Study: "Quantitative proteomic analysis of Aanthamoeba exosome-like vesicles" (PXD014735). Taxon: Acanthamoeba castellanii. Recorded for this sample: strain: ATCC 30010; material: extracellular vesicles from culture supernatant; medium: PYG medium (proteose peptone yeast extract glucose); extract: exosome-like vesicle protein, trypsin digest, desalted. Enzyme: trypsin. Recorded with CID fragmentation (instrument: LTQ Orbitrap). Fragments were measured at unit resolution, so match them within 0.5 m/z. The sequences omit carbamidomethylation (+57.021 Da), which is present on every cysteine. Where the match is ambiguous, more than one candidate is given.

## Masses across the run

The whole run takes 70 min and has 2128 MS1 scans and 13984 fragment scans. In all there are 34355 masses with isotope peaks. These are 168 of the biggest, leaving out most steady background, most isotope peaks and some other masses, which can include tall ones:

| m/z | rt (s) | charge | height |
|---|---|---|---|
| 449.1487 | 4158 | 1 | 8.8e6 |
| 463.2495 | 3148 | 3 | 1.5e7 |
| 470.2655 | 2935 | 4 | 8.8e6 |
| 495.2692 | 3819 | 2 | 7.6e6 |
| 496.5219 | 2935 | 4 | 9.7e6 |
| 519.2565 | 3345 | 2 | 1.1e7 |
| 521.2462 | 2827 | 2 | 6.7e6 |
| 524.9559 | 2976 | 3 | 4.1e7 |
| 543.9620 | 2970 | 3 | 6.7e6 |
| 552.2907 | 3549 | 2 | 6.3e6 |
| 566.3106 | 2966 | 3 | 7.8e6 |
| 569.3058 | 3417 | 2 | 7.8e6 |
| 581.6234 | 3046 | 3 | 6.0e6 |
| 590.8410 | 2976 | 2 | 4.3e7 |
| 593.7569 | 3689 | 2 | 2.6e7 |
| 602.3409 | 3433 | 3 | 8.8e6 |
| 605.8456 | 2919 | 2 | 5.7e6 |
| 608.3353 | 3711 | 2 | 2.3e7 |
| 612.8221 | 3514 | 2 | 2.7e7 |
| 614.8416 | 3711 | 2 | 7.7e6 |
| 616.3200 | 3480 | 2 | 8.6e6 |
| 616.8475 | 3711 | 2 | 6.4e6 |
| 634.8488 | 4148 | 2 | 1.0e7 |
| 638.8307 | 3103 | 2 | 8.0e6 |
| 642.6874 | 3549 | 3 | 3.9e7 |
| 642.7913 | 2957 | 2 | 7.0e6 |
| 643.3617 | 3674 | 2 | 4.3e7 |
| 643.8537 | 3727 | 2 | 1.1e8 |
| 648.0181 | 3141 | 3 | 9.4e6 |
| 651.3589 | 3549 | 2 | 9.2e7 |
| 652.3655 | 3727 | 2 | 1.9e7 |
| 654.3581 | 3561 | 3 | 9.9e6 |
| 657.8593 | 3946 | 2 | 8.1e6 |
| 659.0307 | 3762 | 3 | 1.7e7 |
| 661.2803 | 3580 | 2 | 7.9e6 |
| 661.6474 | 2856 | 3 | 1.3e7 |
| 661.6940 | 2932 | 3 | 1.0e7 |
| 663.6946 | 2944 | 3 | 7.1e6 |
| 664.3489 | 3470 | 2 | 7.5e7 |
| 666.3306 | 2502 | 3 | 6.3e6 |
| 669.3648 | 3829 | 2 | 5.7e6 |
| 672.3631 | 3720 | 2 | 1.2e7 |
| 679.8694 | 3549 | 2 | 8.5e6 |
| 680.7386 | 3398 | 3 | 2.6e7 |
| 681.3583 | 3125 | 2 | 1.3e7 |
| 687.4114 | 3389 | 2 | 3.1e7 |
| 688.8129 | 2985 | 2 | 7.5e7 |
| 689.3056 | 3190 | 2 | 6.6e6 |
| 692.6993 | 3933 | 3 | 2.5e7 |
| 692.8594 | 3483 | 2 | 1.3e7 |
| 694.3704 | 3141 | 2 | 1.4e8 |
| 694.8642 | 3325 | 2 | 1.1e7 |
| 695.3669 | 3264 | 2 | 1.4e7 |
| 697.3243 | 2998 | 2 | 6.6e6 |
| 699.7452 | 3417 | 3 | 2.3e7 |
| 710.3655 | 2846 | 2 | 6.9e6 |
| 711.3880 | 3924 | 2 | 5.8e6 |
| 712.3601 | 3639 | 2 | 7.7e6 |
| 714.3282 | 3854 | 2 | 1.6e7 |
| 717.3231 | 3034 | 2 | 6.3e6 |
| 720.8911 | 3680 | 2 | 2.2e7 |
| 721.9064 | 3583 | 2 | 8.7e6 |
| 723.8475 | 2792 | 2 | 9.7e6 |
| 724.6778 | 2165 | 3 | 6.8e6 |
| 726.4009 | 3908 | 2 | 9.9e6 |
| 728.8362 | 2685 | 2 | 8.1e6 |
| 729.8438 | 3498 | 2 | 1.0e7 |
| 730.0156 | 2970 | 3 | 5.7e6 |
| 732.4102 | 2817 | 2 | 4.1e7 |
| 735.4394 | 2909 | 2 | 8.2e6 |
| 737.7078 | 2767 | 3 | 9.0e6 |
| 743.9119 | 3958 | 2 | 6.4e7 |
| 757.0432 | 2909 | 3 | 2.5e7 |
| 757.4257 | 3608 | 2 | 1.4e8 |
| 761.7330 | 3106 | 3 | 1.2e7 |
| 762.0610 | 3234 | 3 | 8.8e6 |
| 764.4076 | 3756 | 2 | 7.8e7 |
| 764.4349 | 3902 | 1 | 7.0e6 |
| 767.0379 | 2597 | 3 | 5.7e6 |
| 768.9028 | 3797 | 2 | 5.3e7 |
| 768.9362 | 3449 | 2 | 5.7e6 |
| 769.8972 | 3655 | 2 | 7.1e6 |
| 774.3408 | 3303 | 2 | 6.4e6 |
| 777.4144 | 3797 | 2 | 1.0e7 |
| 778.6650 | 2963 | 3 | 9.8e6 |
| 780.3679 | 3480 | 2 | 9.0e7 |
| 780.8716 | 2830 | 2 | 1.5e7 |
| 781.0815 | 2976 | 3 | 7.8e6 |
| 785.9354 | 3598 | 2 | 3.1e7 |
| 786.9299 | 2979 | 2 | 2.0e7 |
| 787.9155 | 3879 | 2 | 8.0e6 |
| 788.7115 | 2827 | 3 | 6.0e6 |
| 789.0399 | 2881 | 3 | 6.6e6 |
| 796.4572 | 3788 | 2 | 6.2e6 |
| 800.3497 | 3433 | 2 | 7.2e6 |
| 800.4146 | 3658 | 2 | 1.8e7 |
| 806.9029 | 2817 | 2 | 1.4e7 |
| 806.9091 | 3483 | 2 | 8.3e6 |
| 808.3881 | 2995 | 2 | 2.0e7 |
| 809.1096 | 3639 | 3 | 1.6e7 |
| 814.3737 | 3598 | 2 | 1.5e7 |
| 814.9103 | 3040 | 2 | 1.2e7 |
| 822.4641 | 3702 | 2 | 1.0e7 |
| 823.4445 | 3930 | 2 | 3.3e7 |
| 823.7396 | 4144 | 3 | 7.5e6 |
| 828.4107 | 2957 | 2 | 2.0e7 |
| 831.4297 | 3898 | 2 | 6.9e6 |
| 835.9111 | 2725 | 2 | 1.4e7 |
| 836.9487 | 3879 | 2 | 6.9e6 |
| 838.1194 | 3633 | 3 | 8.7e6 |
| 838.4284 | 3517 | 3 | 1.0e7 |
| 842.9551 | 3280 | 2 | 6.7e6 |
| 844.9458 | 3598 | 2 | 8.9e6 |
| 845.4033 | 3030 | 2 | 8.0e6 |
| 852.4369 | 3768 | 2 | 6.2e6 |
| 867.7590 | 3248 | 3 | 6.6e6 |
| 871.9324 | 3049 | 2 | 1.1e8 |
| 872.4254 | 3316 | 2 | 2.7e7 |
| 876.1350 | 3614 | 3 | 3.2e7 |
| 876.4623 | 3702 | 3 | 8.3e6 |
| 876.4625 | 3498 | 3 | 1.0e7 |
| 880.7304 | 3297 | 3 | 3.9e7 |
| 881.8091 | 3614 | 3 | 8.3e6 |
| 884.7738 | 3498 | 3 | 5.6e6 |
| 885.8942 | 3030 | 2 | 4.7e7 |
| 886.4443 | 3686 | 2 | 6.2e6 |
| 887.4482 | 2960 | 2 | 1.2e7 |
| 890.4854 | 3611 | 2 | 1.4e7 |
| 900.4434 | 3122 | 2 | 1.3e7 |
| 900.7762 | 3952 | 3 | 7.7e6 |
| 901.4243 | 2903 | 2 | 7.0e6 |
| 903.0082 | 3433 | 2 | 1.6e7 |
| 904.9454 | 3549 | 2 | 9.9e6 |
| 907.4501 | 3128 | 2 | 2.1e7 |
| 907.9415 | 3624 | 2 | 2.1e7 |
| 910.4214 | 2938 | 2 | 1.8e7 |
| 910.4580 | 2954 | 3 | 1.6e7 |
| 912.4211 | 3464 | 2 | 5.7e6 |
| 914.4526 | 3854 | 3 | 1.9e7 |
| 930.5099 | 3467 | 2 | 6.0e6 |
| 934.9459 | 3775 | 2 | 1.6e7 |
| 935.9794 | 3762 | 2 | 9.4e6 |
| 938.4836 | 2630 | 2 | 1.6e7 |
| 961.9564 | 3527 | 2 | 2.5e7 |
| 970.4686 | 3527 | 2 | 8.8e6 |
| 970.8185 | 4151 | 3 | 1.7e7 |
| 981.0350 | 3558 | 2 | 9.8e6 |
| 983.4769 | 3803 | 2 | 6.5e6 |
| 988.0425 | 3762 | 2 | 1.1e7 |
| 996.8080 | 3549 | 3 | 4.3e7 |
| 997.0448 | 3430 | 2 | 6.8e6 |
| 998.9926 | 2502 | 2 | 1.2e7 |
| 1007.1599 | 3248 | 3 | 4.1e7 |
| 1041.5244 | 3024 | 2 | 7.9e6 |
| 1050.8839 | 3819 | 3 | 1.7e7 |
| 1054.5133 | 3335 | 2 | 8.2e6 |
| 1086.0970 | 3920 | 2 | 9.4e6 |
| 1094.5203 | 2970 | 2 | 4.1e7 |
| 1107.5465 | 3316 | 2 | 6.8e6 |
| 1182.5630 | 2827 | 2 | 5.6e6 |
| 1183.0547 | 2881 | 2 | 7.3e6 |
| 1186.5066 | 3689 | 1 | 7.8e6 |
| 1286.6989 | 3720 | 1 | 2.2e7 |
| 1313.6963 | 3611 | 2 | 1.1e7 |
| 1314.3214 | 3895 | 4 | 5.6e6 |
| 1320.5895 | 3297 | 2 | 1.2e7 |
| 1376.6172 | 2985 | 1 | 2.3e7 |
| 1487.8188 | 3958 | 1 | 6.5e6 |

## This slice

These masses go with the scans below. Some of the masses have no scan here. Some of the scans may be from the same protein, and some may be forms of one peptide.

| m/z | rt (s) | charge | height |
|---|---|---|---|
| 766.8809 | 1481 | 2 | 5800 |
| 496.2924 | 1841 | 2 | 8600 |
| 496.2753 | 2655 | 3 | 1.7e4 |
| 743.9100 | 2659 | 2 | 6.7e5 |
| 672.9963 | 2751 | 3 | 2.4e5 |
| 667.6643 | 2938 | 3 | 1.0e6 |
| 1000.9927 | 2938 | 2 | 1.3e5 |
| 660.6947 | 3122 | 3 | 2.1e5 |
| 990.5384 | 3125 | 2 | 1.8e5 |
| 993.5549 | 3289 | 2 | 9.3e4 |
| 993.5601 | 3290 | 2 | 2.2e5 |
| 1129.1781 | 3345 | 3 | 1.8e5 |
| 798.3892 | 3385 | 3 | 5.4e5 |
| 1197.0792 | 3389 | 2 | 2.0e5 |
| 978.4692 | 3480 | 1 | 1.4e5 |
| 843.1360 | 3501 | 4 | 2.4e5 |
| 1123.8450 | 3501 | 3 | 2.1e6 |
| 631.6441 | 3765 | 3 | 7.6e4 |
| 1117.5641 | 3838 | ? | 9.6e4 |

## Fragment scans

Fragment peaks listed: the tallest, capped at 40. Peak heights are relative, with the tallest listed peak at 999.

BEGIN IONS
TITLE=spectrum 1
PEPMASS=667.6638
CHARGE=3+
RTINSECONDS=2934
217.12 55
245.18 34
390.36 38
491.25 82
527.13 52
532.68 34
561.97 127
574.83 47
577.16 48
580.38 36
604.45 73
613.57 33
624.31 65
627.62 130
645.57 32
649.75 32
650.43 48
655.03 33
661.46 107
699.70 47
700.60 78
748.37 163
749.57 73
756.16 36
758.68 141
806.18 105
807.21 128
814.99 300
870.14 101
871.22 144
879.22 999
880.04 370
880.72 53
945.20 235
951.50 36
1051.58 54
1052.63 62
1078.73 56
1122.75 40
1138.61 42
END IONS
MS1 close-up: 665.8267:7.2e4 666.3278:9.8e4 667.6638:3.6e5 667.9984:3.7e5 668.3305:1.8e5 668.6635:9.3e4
Sequences that fit:
- IMEIDAHIGAAMSGLTGDAK: firm, 99%
Protein: Proteasome subunit alpha type (ACA1_389440, L8GES1)
Peak identities: 390.36 y4; 491.25 y5; 604.45 y6; 661.46 y7; 748.37 y8; 1078.73 y12; 700.60 y15(2+); 879.22 y18(2+); 245.18 b2; 1051.58 b10; 1122.75 b11; 561.97 b11(2+); 627.62 b12(2+); 699.70 b14(2+); 756.16 b15(2+); 870.14 y18-H2O(2+); 217.12 a2

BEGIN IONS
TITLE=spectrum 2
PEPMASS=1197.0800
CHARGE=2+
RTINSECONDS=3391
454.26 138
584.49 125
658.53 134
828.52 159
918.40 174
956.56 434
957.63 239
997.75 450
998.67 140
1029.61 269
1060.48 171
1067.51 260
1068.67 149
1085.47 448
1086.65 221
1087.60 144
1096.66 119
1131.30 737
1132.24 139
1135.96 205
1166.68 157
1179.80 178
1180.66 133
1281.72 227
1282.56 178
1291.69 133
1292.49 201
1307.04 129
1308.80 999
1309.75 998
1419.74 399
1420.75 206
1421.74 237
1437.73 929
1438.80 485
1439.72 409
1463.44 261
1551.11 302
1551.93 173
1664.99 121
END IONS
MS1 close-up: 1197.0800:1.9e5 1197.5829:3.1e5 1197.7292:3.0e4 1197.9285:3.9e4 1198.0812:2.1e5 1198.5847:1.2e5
Sequences that fit:
- AGGETWQLIEPVDGFHPNQLAN: good, 90%
Protein: Acyloxyacyl hydrolase (ACA1_253120, L8HD62)
Peak identities: 997.75 y9; 1308.80 y12; 1437.73 y13; 1551.11 y14; 956.56 b9; 1085.47 b10; 1281.72 b12; 1131.30 b21(2+); 1291.69 y12-NH3; 584.49 b6-H2O; 1067.51 b10-H2O; 957.63 b9+i; 998.67 y9+i; 1086.65 b10+i; 1282.56 b12+i; 1309.75 y12+i; 1438.80 y13+i; 1551.93 y14+i

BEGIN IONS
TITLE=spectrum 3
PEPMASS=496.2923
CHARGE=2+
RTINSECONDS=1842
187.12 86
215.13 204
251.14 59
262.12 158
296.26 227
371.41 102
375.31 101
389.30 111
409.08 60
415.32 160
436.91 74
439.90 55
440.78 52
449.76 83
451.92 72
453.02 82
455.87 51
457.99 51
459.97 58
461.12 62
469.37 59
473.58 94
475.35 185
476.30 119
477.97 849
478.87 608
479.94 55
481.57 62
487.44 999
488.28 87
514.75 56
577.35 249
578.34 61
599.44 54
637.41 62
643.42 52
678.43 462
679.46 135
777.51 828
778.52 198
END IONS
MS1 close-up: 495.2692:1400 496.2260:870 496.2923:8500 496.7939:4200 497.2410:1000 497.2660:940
Sequences that fit:
- LTVTTTLSR: firm, 99%
Protein: Protein kinase domain containing protein (ACA1_265480, L8H3N0)
Peak identities: 262.12 y2; 375.31 y3; 476.30 y4; 577.35 y5; 678.43 y6; 777.51 y7; 389.30 y7(2+); 439.90 y8(2+); 215.13 b2; 415.32 b4; 296.26 b3-H2O; 599.44 b6-H2O; 187.12 a2; 487.44 precursor-H2O(2+); 578.34 y5+i; 679.46 y6+i; 778.52 y7+i

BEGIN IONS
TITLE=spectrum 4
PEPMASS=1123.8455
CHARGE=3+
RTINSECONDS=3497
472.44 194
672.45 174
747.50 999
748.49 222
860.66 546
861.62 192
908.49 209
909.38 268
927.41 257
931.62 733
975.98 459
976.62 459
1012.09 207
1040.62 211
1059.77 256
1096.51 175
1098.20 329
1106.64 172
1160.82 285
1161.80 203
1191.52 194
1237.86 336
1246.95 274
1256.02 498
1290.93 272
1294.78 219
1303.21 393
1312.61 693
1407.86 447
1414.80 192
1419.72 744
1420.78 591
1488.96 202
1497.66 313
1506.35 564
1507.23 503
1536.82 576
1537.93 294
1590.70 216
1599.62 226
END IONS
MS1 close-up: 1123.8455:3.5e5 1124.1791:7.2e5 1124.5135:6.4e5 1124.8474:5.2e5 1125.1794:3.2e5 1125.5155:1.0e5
Sequences that fit:
- VEAQNHTFTFDEPMSVESCTQAICDLALR: firm, 99%
Protein: Proteasome subunit alpha type (ACA1_389440, L8GES1)
Peak identities: 472.44 y4; 747.50 y6; 860.66 y7; 931.62 y8; 1059.77 y9; 1160.82 y10; 1407.86 y12; 1536.82 y13; 975.98 y17(2+); 1040.62 y18(2+); 1098.20 y19(2+); 1414.80 y24(2+); 1290.93 b11; 1419.72 b12; 1256.02 b22(2+); 1506.35 b26(2+); 908.49 b16-H2O(2+); 1096.51 b19-H2O(2+); 1246.95 b22-H2O(2+); 1303.21 b23-H2O(2+); 909.38 b8-H2O or b16-NH3(2+); 927.41 b8 or y16(2+); 748.49 y6+i; 861.62 y7+i; 1161.80 y10+i; 1420.78 b12+i; 1537.93 y13+i

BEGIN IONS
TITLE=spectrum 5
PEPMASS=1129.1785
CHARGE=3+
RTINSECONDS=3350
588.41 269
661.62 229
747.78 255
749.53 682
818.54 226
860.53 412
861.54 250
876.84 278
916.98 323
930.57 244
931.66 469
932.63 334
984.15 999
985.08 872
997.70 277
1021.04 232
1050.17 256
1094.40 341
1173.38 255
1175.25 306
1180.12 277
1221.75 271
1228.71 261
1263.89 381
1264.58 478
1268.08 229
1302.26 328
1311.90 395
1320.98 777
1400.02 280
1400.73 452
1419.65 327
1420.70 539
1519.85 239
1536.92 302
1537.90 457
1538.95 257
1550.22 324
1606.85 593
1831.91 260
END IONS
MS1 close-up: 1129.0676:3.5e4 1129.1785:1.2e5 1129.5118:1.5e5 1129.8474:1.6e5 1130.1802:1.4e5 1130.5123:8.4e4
Compared with scan 4, the neutral mass is about 16.00 Da heavier. The peaks in common include that scan's b12, y7, y8 and y13. Moved by the same mass, divided by the ion's charge: that scan's b22(2+) to 1263.89, y17(2+) to 984.15.
Sequences that fit:
- VEAQNHTFTFDEPM(ox)SVESCTQAICDLALR: good, 90%
Protein: Proteasome subunit alpha type (ACA1_389440, L8GES1)
Peak identities: 860.53 y7; 931.66 y8; 1320.98 y11; 1536.92 y13; 818.54 y14(2+); 984.15 y17(2+); 588.41 b10(2+); 1419.65 b12; 1263.89 b22(2+); 1400.02 b24(2+); 1519.85 y13-NH3; 1831.91 b16-H2O; 861.54 y7+i; 932.63 y8+i

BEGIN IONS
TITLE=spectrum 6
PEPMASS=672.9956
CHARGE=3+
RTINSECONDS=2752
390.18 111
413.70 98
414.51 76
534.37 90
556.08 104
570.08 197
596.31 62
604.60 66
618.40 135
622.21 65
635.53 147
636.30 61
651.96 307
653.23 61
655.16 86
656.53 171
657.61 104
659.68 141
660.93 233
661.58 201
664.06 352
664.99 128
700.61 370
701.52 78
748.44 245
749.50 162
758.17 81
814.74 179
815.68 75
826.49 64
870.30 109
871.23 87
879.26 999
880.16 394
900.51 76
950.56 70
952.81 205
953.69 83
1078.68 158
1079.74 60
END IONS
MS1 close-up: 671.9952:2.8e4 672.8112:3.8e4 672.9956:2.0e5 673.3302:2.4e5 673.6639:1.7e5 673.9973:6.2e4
Against scan 1, the neutral mass is about 16.00 Da heavier. The peaks in common include that scan's y6, y7, y8, y12 and y15(2+). Moved by the same mass, divided by the ion's charge: scan 1's b11(2+) to 570.08.
Sequences that fit:
- IM(ox)EIDAHIGAAMSGLTGDAK: firm, 99%
Protein: Proteasome subunit alpha type (ACA1_389440, L8GES1)
Peak identities: 604.60 y6; 661.58 y7; 748.44 y8; 950.56 y10; 1078.68 y12; 596.31 y13(2+); 700.61 y15(2+); 758.17 y16(2+); 952.81 y19(2+); 618.40 b5; 826.49 b7; 413.70 b7(2+); 534.37 b10(2+); 570.08 b11(2+); 900.51 b18(2+); 390.18 y4 or b3; 635.53 b12(2+) or y19(3+); 814.74 y17(2+) or b16(2+); 879.26 y18(2+) or y9; 1079.74 y12+i

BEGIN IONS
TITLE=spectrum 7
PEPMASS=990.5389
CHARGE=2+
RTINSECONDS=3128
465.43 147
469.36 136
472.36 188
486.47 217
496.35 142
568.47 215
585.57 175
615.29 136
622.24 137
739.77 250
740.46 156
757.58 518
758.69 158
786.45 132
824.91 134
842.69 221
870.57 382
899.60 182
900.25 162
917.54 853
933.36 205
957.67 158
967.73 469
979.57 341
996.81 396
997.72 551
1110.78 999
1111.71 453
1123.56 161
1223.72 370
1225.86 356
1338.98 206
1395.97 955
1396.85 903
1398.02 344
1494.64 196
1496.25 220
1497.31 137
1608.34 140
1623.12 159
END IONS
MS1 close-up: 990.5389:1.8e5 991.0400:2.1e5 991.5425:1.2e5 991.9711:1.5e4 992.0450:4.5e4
Sequences that fit:
- FPQLVGDINPNNAQILAR: firm, 99%
Protein: Acyloxyacyl hydrolase (ACA1_253120, L8HD62)
Peak identities: 472.36 y4; 899.60 y8; 996.81 y9; 1110.78 y10; 1223.72 y11; 1338.98 y12; 1395.97 y13; 486.47 b4; 585.57 b5; 757.58 b7; 870.57 b8; 469.36 b4-NH3; 568.47 b5-NH3; 740.46 b7-NH3; 842.69 a8; 758.69 b7+i; 1111.71 y10+i; 1396.85 y13+i

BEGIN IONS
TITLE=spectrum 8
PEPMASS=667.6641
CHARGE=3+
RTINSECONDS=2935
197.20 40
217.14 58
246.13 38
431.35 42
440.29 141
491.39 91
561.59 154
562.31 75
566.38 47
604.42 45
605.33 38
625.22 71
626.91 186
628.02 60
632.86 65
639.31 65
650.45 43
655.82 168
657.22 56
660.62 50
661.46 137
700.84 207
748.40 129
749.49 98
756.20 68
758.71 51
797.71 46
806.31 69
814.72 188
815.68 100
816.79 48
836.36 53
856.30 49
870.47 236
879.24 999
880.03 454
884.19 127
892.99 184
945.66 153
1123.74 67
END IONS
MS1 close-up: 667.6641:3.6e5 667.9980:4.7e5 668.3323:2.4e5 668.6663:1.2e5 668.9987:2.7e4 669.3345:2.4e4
Same precursor as scan 1 and at about the same time. The peaks in common include that scan's b15(2+), y5, y6, y7, y8 and y15(2+).
Sequences that fit:
- IMEIDAHIGAAMSGLTGDAK: good, 90%
Protein: Proteasome subunit alpha type (ACA1_389440, L8GES1)
Peak identities: 491.39 y5; 246.13 y5(2+); 604.42 y6; 661.46 y7; 748.40 y8; 440.29 y9(2+); 700.84 y15(2+); 814.72 y17(2+); 756.20 b15(2+); 655.82 y14-H2O(2+); 217.14 a2; 879.24 y18(2+) or y9

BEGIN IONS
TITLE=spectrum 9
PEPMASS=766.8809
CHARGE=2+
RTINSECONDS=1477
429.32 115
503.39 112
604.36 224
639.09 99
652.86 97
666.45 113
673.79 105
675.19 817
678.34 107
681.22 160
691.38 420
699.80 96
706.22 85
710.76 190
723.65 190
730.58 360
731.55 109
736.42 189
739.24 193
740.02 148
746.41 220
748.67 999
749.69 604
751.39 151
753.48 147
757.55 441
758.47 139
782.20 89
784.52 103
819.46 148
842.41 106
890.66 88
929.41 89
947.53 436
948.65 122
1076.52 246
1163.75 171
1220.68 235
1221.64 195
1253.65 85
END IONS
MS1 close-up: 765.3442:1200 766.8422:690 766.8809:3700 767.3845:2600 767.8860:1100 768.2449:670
Sequences that fit:
- AIGAGSEGAQSTLQDK: firm, 99%
Protein: Proteasome subunit alpha type (ACA1_389440, L8GES1)
Peak identities: 503.39 y4; 604.36 y5; 691.38 y6; 819.46 y7; 947.53 y9; 1076.52 y10; 1220.68 y12; 675.19 y14(2+); 842.41 b10; 929.41 b11; 1253.65 b14-H2O; 429.32 a6; 757.55 precursor-H2O(2+); 948.65 y9+i; 1221.64 y12+i

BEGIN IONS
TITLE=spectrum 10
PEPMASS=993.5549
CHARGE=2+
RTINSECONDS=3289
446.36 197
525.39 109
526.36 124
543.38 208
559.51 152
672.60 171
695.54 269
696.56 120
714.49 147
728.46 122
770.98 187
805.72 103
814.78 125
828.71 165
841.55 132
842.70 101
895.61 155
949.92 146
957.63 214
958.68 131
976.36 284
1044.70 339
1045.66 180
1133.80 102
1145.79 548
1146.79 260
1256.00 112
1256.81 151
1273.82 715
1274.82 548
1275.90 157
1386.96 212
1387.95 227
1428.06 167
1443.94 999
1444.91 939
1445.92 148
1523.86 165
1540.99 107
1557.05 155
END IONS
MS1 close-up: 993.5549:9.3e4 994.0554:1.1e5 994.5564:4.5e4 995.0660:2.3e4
Sequences that fit:
- LGSTAIGIQTSEGVILAVEK: good, 90%
Protein: Proteasome subunit alpha type (ACA1_389440, L8GES1)
Peak identities: 446.36 y4; 559.51 y5; 672.60 y6; 828.71 y8; 957.63 y9; 1044.70 y10; 1145.79 y11; 1273.82 y12; 1386.96 y13; 1443.94 y14; 1557.05 y15; 814.78 y16(2+); 543.38 b6; 841.55 b9; 1428.06 b15; 1540.99 b16; 1256.81 y12-NH3; 805.72 y16-H2O(2+); 525.39 b6-H2O; 695.54 b8-H2O; 696.56 b8-H2O+i; 958.68 y9+i; 1045.66 y10+i; 1146.79 y11+i; 1274.82 y12+i; 1387.95 y13+i; 1444.91 y14+i

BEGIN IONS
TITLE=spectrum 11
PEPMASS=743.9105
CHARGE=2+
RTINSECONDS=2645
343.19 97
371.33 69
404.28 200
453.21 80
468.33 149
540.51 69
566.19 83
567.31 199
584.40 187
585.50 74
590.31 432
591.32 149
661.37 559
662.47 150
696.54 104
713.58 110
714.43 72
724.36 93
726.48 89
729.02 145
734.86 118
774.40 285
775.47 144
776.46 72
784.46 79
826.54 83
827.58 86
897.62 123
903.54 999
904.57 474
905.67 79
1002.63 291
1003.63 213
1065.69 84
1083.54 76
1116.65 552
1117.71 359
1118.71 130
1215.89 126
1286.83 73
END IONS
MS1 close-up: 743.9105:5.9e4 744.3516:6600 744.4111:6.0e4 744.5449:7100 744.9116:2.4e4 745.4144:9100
Sequences that fit:
- ISAVNVEIASVEAGK: firm, 99%
Protein: Proteasome subunit alpha type (ACA1_389440, L8GES1)
Peak identities: 404.28 y4; 590.31 y6; 661.37 y7; 774.40 y8; 903.54 y9; 1002.63 y10; 1116.65 y11; 1215.89 y12; 1286.83 y13; 371.33 b4; 584.40 b6; 713.58 b7; 826.54 b8; 897.62 b9; 1083.54 b11; 468.33 b5-NH3; 567.31 b6-NH3; 1065.69 b11-H2O; 734.86 precursor-H2O(2+); 585.50 b6+i; 591.32 y6+i; 662.47 y7+i; 775.47 y8+i; 904.57 y9+i; 1003.63 y10+i; 1117.71 y11+i

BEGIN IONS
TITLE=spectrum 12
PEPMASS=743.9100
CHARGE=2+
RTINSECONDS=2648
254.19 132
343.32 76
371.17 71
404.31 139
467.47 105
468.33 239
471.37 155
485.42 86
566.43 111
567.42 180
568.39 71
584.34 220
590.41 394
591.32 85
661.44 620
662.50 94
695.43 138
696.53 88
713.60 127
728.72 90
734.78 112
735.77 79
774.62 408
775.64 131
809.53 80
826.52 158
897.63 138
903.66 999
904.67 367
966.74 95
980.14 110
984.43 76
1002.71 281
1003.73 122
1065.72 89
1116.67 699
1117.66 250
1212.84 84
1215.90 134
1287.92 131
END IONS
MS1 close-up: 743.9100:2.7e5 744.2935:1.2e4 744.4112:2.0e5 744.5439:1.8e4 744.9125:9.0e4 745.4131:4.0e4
Same precursor as scan 11 and at about the same time. The peaks in common include that scan's y4, y6, y7, y8, y9, y10, y11 and y12.
Sequences that fit:
- ISAVNVEIASVEAGK: firm, 99%
Protein: Proteasome subunit alpha type (ACA1_389440, L8GES1)
Peak identities: 404.31 y4; 590.41 y6; 661.44 y7; 774.62 y8; 903.66 y9; 1002.71 y10; 1116.67 y11; 1215.90 y12; 371.17 b4; 485.42 b5; 584.34 b6; 713.60 b7; 826.52 b8; 897.63 b9; 1212.84 b12; 254.19 b3-H2O; 467.47 b5-H2O; 468.33 b5-NH3; 566.43 b6-H2O; 567.42 b6-NH3; 695.43 b7-H2O; 809.53 b8-NH3; 966.74 b10-H2O; 1065.72 b11-H2O; 343.32 a4; 734.78 precursor-H2O(2+); 568.39 b6-NH3+i; 591.32 y6+i; 662.50 y7+i; 775.64 y8+i; 904.67 y9+i; 1003.73 y10+i; 1117.66 y11+i

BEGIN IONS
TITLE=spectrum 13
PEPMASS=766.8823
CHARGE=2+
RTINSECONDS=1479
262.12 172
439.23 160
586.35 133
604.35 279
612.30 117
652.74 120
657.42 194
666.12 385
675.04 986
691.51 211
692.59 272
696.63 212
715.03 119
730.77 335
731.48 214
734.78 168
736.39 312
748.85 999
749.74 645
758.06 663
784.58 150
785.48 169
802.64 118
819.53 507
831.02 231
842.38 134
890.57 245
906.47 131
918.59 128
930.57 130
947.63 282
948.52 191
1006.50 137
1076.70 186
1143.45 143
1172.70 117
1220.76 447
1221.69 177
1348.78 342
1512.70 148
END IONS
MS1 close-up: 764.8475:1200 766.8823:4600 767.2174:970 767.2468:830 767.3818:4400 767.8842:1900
Same precursor as scan 9 and at about the same time. Shared peaks include that scan's y5, y6, y7, y9, y10, y12 and y14(2+).
Sequences that fit:
- AIGAGSEGAQSTLQDK: firm, 99%
Protein: Proteasome subunit alpha type (ACA1_389440, L8GES1)
Peak identities: 604.35 y5; 691.51 y6; 819.53 y7; 890.57 y8; 947.63 y9; 1076.70 y10; 1220.76 y12; 1348.78 y14; 675.04 y14(2+); 731.48 y15(2+); 586.35 b7; 930.57 y9-NH3; 666.12 y14-H2O(2+); 439.23 b6-H2O; 758.06 precursor-H2O(2+); 948.52 y9+i; 1221.69 y12+i

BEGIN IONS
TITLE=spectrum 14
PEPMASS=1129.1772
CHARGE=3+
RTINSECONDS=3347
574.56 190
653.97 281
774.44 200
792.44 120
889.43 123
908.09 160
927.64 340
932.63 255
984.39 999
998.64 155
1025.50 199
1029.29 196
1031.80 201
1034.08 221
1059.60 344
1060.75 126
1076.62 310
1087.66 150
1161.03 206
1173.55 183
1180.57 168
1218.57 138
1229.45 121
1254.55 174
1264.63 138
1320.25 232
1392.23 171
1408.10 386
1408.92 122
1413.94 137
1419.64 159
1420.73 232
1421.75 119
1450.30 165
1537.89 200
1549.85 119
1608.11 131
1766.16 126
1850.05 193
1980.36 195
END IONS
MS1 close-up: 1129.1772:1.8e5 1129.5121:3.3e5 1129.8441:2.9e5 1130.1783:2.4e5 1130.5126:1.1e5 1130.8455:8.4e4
Compared with scan 4, this peptide measures about 16.00 Da heavier. Recurring here: that scan's b12, y9, y10 and y12. Shifted by that mass, divided by the ion's charge: that scan's y17(2+) to 984.39.
Sequences that fit:
- VEAQNHTFTFDEPM(ox)SVESCTQAICDLALR: good, 90%
Protein: Proteasome subunit alpha type (ACA1_389440, L8GES1)
Peak identities: 1059.60 y9; 1161.03 y10; 1408.10 y12; 984.39 y17(2+); 927.64 b8; 1419.64 b12; 1850.05 b16; 1320.25 b23(2+); 1549.85 b27(2+); 1413.94 y24-H2O(2+); 1060.75 y9+i; 1408.92 y12+i

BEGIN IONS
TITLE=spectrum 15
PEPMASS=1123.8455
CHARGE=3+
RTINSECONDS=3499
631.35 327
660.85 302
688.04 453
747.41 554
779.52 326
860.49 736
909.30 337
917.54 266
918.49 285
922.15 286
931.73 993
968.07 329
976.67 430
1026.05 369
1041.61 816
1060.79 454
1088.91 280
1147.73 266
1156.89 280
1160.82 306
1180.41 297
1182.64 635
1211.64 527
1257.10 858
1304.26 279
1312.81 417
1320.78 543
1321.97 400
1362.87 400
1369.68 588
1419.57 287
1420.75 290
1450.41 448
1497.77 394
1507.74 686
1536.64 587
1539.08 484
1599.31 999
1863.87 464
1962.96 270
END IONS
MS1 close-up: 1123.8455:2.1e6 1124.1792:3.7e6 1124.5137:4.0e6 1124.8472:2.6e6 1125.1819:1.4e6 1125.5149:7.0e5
The same precursor as scan 4 and at about the same time. The peaks in common include scan 4's b12, y6, y7, y8, y10 and y13.
Sequences that fit:
- VEAQNHTFTFDEPMSVESCTQAICDLALR: good, 90%
Protein: Proteasome subunit alpha type (ACA1_389440, L8GES1)
Peak identities: 747.41 y6; 860.49 y7; 931.73 y8; 1160.82 y10; 1320.78 y11; 660.85 y11(2+); 1536.64 y13; 1419.57 b12; 917.54 b16(2+); 1962.96 b17; 918.49 y16-H2O(2+); 1088.91 y19-H2O(2+); 1321.97 y11+i; 1420.75 b12+i

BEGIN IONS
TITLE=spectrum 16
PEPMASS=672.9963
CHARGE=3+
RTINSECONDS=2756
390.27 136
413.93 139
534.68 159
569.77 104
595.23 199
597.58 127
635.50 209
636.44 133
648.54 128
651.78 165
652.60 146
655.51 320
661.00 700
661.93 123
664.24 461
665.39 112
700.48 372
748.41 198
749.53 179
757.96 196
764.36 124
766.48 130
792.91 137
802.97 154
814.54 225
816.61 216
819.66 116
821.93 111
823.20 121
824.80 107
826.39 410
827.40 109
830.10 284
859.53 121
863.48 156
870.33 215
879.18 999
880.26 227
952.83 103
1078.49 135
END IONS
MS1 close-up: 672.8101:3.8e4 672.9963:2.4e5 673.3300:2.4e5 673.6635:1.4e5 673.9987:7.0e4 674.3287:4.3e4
The same precursor as scan 6 and at about the same time. Recurring here: scan 6's b7(2+), b10(2+), b11(2+), y8, y12, y15(2+), y16(2+) and y19(2+).
Sequences that fit:
- IM(ox)EIDAHIGAAMSGLTGDAK: firm, 99%
Protein: Proteasome subunit alpha type (ACA1_389440, L8GES1)
Peak identities: 748.41 y8; 1078.49 y12; 700.48 y15(2+); 757.96 y16(2+); 879.18 y18(2+); 952.83 y19(2+); 826.39 b7; 413.93 b7(2+); 534.68 b10(2+); 569.77 b11(2+); 764.36 b15(2+); 390.27 y4 or b3; 635.50 b12(2+) or y19(3+); 814.54 y17(2+) or b16(2+); 827.40 b7+i

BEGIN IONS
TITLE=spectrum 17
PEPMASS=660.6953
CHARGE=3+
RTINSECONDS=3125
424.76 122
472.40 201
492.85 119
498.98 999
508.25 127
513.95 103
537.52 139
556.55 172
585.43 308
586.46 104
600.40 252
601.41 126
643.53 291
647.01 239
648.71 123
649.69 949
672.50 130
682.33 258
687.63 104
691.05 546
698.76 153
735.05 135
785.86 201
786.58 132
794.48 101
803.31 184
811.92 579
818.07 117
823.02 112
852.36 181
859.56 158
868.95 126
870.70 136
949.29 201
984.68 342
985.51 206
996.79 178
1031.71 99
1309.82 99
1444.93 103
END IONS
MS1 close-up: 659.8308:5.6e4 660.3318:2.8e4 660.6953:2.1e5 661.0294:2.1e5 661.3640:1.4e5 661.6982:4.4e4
Same neutral mass as scan 7, in a different charge state and at about the same time. The peaks in common include that scan's b5, b8, y4 and y9.
Sequences that fit:
- FPQLVGDINPNNAQILAR: good, 90%
Protein: Acyloxyacyl hydrolase (ACA1_253120, L8HD62)
Peak identities: 472.40 y4; 600.40 y5; 996.79 y9; 498.98 y9(2+); 698.76 y13(2+); 868.95 y16(2+); 585.43 b5; 870.70 b8; 984.68 b9; 492.85 b9(2+); 1309.82 b12; 691.05 b13(2+); 811.92 b15(2+); 586.46 b5+i; 601.41 y5+i; 985.51 b9+i

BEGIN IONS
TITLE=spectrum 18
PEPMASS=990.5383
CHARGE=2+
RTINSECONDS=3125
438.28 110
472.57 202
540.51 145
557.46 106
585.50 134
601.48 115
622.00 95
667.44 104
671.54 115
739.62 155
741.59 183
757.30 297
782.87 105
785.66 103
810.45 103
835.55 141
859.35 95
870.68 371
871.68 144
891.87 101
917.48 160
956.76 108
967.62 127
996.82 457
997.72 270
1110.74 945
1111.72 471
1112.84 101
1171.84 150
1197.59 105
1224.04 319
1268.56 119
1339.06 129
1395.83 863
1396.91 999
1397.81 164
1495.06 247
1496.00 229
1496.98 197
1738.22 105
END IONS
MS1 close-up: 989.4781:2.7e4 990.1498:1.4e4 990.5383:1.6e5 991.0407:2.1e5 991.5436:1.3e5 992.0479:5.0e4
Same precursor as scan 7 and at about the same time. The peaks in common include scan 7's b5, b8, y4, y9, y10, y11, y12 and y13.
Sequences that fit:
- FPQLVGDINPNNAQILAR: firm, 99%
Protein: Acyloxyacyl hydrolase (ACA1_253120, L8HD62)
Peak identities: 472.57 y4; 671.54 y6; 785.66 y7; 996.82 y9; 1110.74 y10; 1224.04 y11; 1339.06 y12; 1395.83 y13; 1495.06 y14; 917.48 y17(2+); 585.50 b5; 870.68 b8; 739.62 b7-H2O; 967.62 b9-NH3; 557.46 a5; 956.76 a9; 871.68 b8+i; 997.72 y9+i; 1111.72 y10+i; 1496.00 y14+i

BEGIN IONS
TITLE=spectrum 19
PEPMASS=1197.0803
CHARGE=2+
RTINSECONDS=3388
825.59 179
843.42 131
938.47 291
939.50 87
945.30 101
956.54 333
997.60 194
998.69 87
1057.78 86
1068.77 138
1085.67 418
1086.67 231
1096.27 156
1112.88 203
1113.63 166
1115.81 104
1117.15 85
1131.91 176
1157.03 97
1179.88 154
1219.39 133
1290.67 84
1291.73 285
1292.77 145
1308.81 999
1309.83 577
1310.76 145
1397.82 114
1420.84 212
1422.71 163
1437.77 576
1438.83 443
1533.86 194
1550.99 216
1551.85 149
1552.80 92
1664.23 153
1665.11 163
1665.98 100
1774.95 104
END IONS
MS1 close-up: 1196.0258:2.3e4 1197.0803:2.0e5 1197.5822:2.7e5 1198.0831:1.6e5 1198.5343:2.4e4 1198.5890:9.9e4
Same precursor as scan 2 and at about the same time. The peaks in common include that scan's b9, b10, y9, y12, y13 and y14.
Sequences that fit:
- AGGETWQLIEPVDGFHPNQLAN: good, 90%
Protein: Acyloxyacyl hydrolase (ACA1_253120, L8HD62)
Peak identities: 997.60 y9; 1112.88 y10; 1308.81 y12; 1437.77 y13; 1550.99 y14; 1664.23 y15; 843.42 b8; 956.54 b9; 1085.67 b10; 1290.67 y12-H2O; 1291.73 y12-NH3; 1420.84 y13-NH3; 1533.86 y14-NH3; 1774.95 y16-NH3; 825.59 b8-H2O; 938.47 b9-H2O; 1068.77 b10-NH3; 1057.78 a10; 998.69 y9+i; 1086.67 b10+i; 1292.77 y12-NH3+i; 1309.83 y12+i; 1438.83 y13+i; 1551.85 y14+i; 1665.11 y15+i

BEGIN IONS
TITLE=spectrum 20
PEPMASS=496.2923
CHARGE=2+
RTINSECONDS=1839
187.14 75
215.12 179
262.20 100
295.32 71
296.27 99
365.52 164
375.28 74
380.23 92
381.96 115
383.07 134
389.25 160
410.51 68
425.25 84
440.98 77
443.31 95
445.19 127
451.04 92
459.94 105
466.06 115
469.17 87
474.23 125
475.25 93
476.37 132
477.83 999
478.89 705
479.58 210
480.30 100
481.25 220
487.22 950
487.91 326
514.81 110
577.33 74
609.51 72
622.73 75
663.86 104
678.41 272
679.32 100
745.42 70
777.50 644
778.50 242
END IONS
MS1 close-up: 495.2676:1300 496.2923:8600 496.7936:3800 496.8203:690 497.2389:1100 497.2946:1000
Same precursor as scan 3 and at about the same time. The peaks in common include that scan's b2, y2, y3, y4, y5, y6, y7 and y7(2+).
Sequences that fit:
- LTVTTTLSR: firm, 99%
Protein: Protein kinase domain containing protein (ACA1_265480, L8H3N0)
Peak identities: 262.20 y2; 375.28 y3; 476.37 y4; 577.33 y5; 678.41 y6; 777.50 y7; 389.25 y7(2+); 215.12 b2; 296.27 b3-H2O; 187.14 a2; 487.22 precursor-H2O(2+); 679.32 y6+i; 778.50 y7+i

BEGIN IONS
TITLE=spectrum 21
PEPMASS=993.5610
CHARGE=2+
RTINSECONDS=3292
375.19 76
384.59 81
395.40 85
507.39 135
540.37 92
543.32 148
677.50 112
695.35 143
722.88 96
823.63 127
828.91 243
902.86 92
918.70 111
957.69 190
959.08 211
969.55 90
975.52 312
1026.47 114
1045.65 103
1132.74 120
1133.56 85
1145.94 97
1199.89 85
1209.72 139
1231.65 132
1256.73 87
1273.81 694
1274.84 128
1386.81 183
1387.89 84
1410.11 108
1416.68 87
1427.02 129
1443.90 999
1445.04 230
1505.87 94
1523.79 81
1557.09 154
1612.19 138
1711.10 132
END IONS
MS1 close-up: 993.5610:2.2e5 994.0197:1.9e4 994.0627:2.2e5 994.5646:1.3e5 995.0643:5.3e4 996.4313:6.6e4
The same precursor as scan 10 and at about the same time. Shared peaks include that scan's b6, y9, y11, y12, y13, y14 and y15.
Sequences that fit:
- LGSTAIGIQTSEGVILAVEK: good, 90%
Protein: Proteasome subunit alpha type (ACA1_389440, L8GES1)
Peak identities: 375.19 y3; 957.69 y9; 1145.94 y11; 1273.81 y12; 1386.81 y13; 1443.90 y14; 722.88 y14(2+); 1557.09 y15; 543.32 b6; 1612.19 b17; 1711.10 b18; 1256.73 y12-NH3; 695.35 b8-H2O; 823.63 b9-H2O; 1274.84 y12+i; 1387.89 y13+i; 1445.04 y14+i

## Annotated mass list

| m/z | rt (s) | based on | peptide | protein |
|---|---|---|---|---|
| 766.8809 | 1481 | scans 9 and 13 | AIGAGSEGAQSTLQDK | Proteasome subunit alpha type (L8GES1) |
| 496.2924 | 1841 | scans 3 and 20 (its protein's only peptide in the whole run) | LTVTTTLSR | Protein kinase domain containing protein (L8H3N0) (rests on one peptide) |
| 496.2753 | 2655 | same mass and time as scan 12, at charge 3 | ISAVNVEIASVEAGK | Proteasome subunit alpha type (L8GES1) |
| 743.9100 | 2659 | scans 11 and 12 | ISAVNVEIASVEAGK | Proteasome subunit alpha type (L8GES1) |
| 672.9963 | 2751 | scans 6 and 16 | IM(ox)EIDAHIGAAMSGLTGDAK | Proteasome subunit alpha type (L8GES1) |
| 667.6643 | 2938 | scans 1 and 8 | IMEIDAHIGAAMSGLTGDAK | Proteasome subunit alpha type (L8GES1) |
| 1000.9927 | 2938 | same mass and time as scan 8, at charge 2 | IMEIDAHIGAAMSGLTGDAK | Proteasome subunit alpha type (L8GES1) |
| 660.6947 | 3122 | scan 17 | FPQLVGDINPNNAQILAR | Acyloxyacyl hydrolase (L8HD62) |
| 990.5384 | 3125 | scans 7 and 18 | FPQLVGDINPNNAQILAR | Acyloxyacyl hydrolase (L8HD62) |
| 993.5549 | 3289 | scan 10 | LGSTAIGIQTSEGVILAVEK | Proteasome subunit alpha type (L8GES1) |
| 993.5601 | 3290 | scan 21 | LGSTAIGIQTSEGVILAVEK | Proteasome subunit alpha type (L8GES1) |
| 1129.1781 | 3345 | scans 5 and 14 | VEAQNHTFTFDEPM(ox)SVESCTQAICDLALR | Proteasome subunit alpha type (L8GES1) |
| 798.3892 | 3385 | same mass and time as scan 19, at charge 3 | AGGETWQLIEPVDGFHPNQLAN | Acyloxyacyl hydrolase (L8HD62) |
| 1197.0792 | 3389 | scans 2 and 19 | AGGETWQLIEPVDGFHPNQLAN | Acyloxyacyl hydrolase (L8HD62) |
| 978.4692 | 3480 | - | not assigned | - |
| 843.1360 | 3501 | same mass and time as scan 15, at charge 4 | VEAQNHTFTFDEPMSVESCTQAICDLALR | Proteasome subunit alpha type (L8GES1) |
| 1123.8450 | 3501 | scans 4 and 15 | VEAQNHTFTFDEPMSVESCTQAICDLALR | Proteasome subunit alpha type (L8GES1) |
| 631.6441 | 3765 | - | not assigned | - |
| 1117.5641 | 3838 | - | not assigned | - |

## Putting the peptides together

- Scans 1, 4, 5, 6, 8, 9, 10, 11, 12, 13, 14, 15, 16 and 21: 5 peptides of Proteasome subunit alpha type (ACA1_389440, L8GES1). These scans cover residues 33-52, 67-86, 94-122, 170-185 and 211-225 of its 253 residues.
- Scans 2, 7, 17, 18 and 19: 2 peptides of Acyloxyacyl hydrolase (ACA1_253120, L8HD62). These scans cover residues 537-558 and 573-590 of its 596 residues.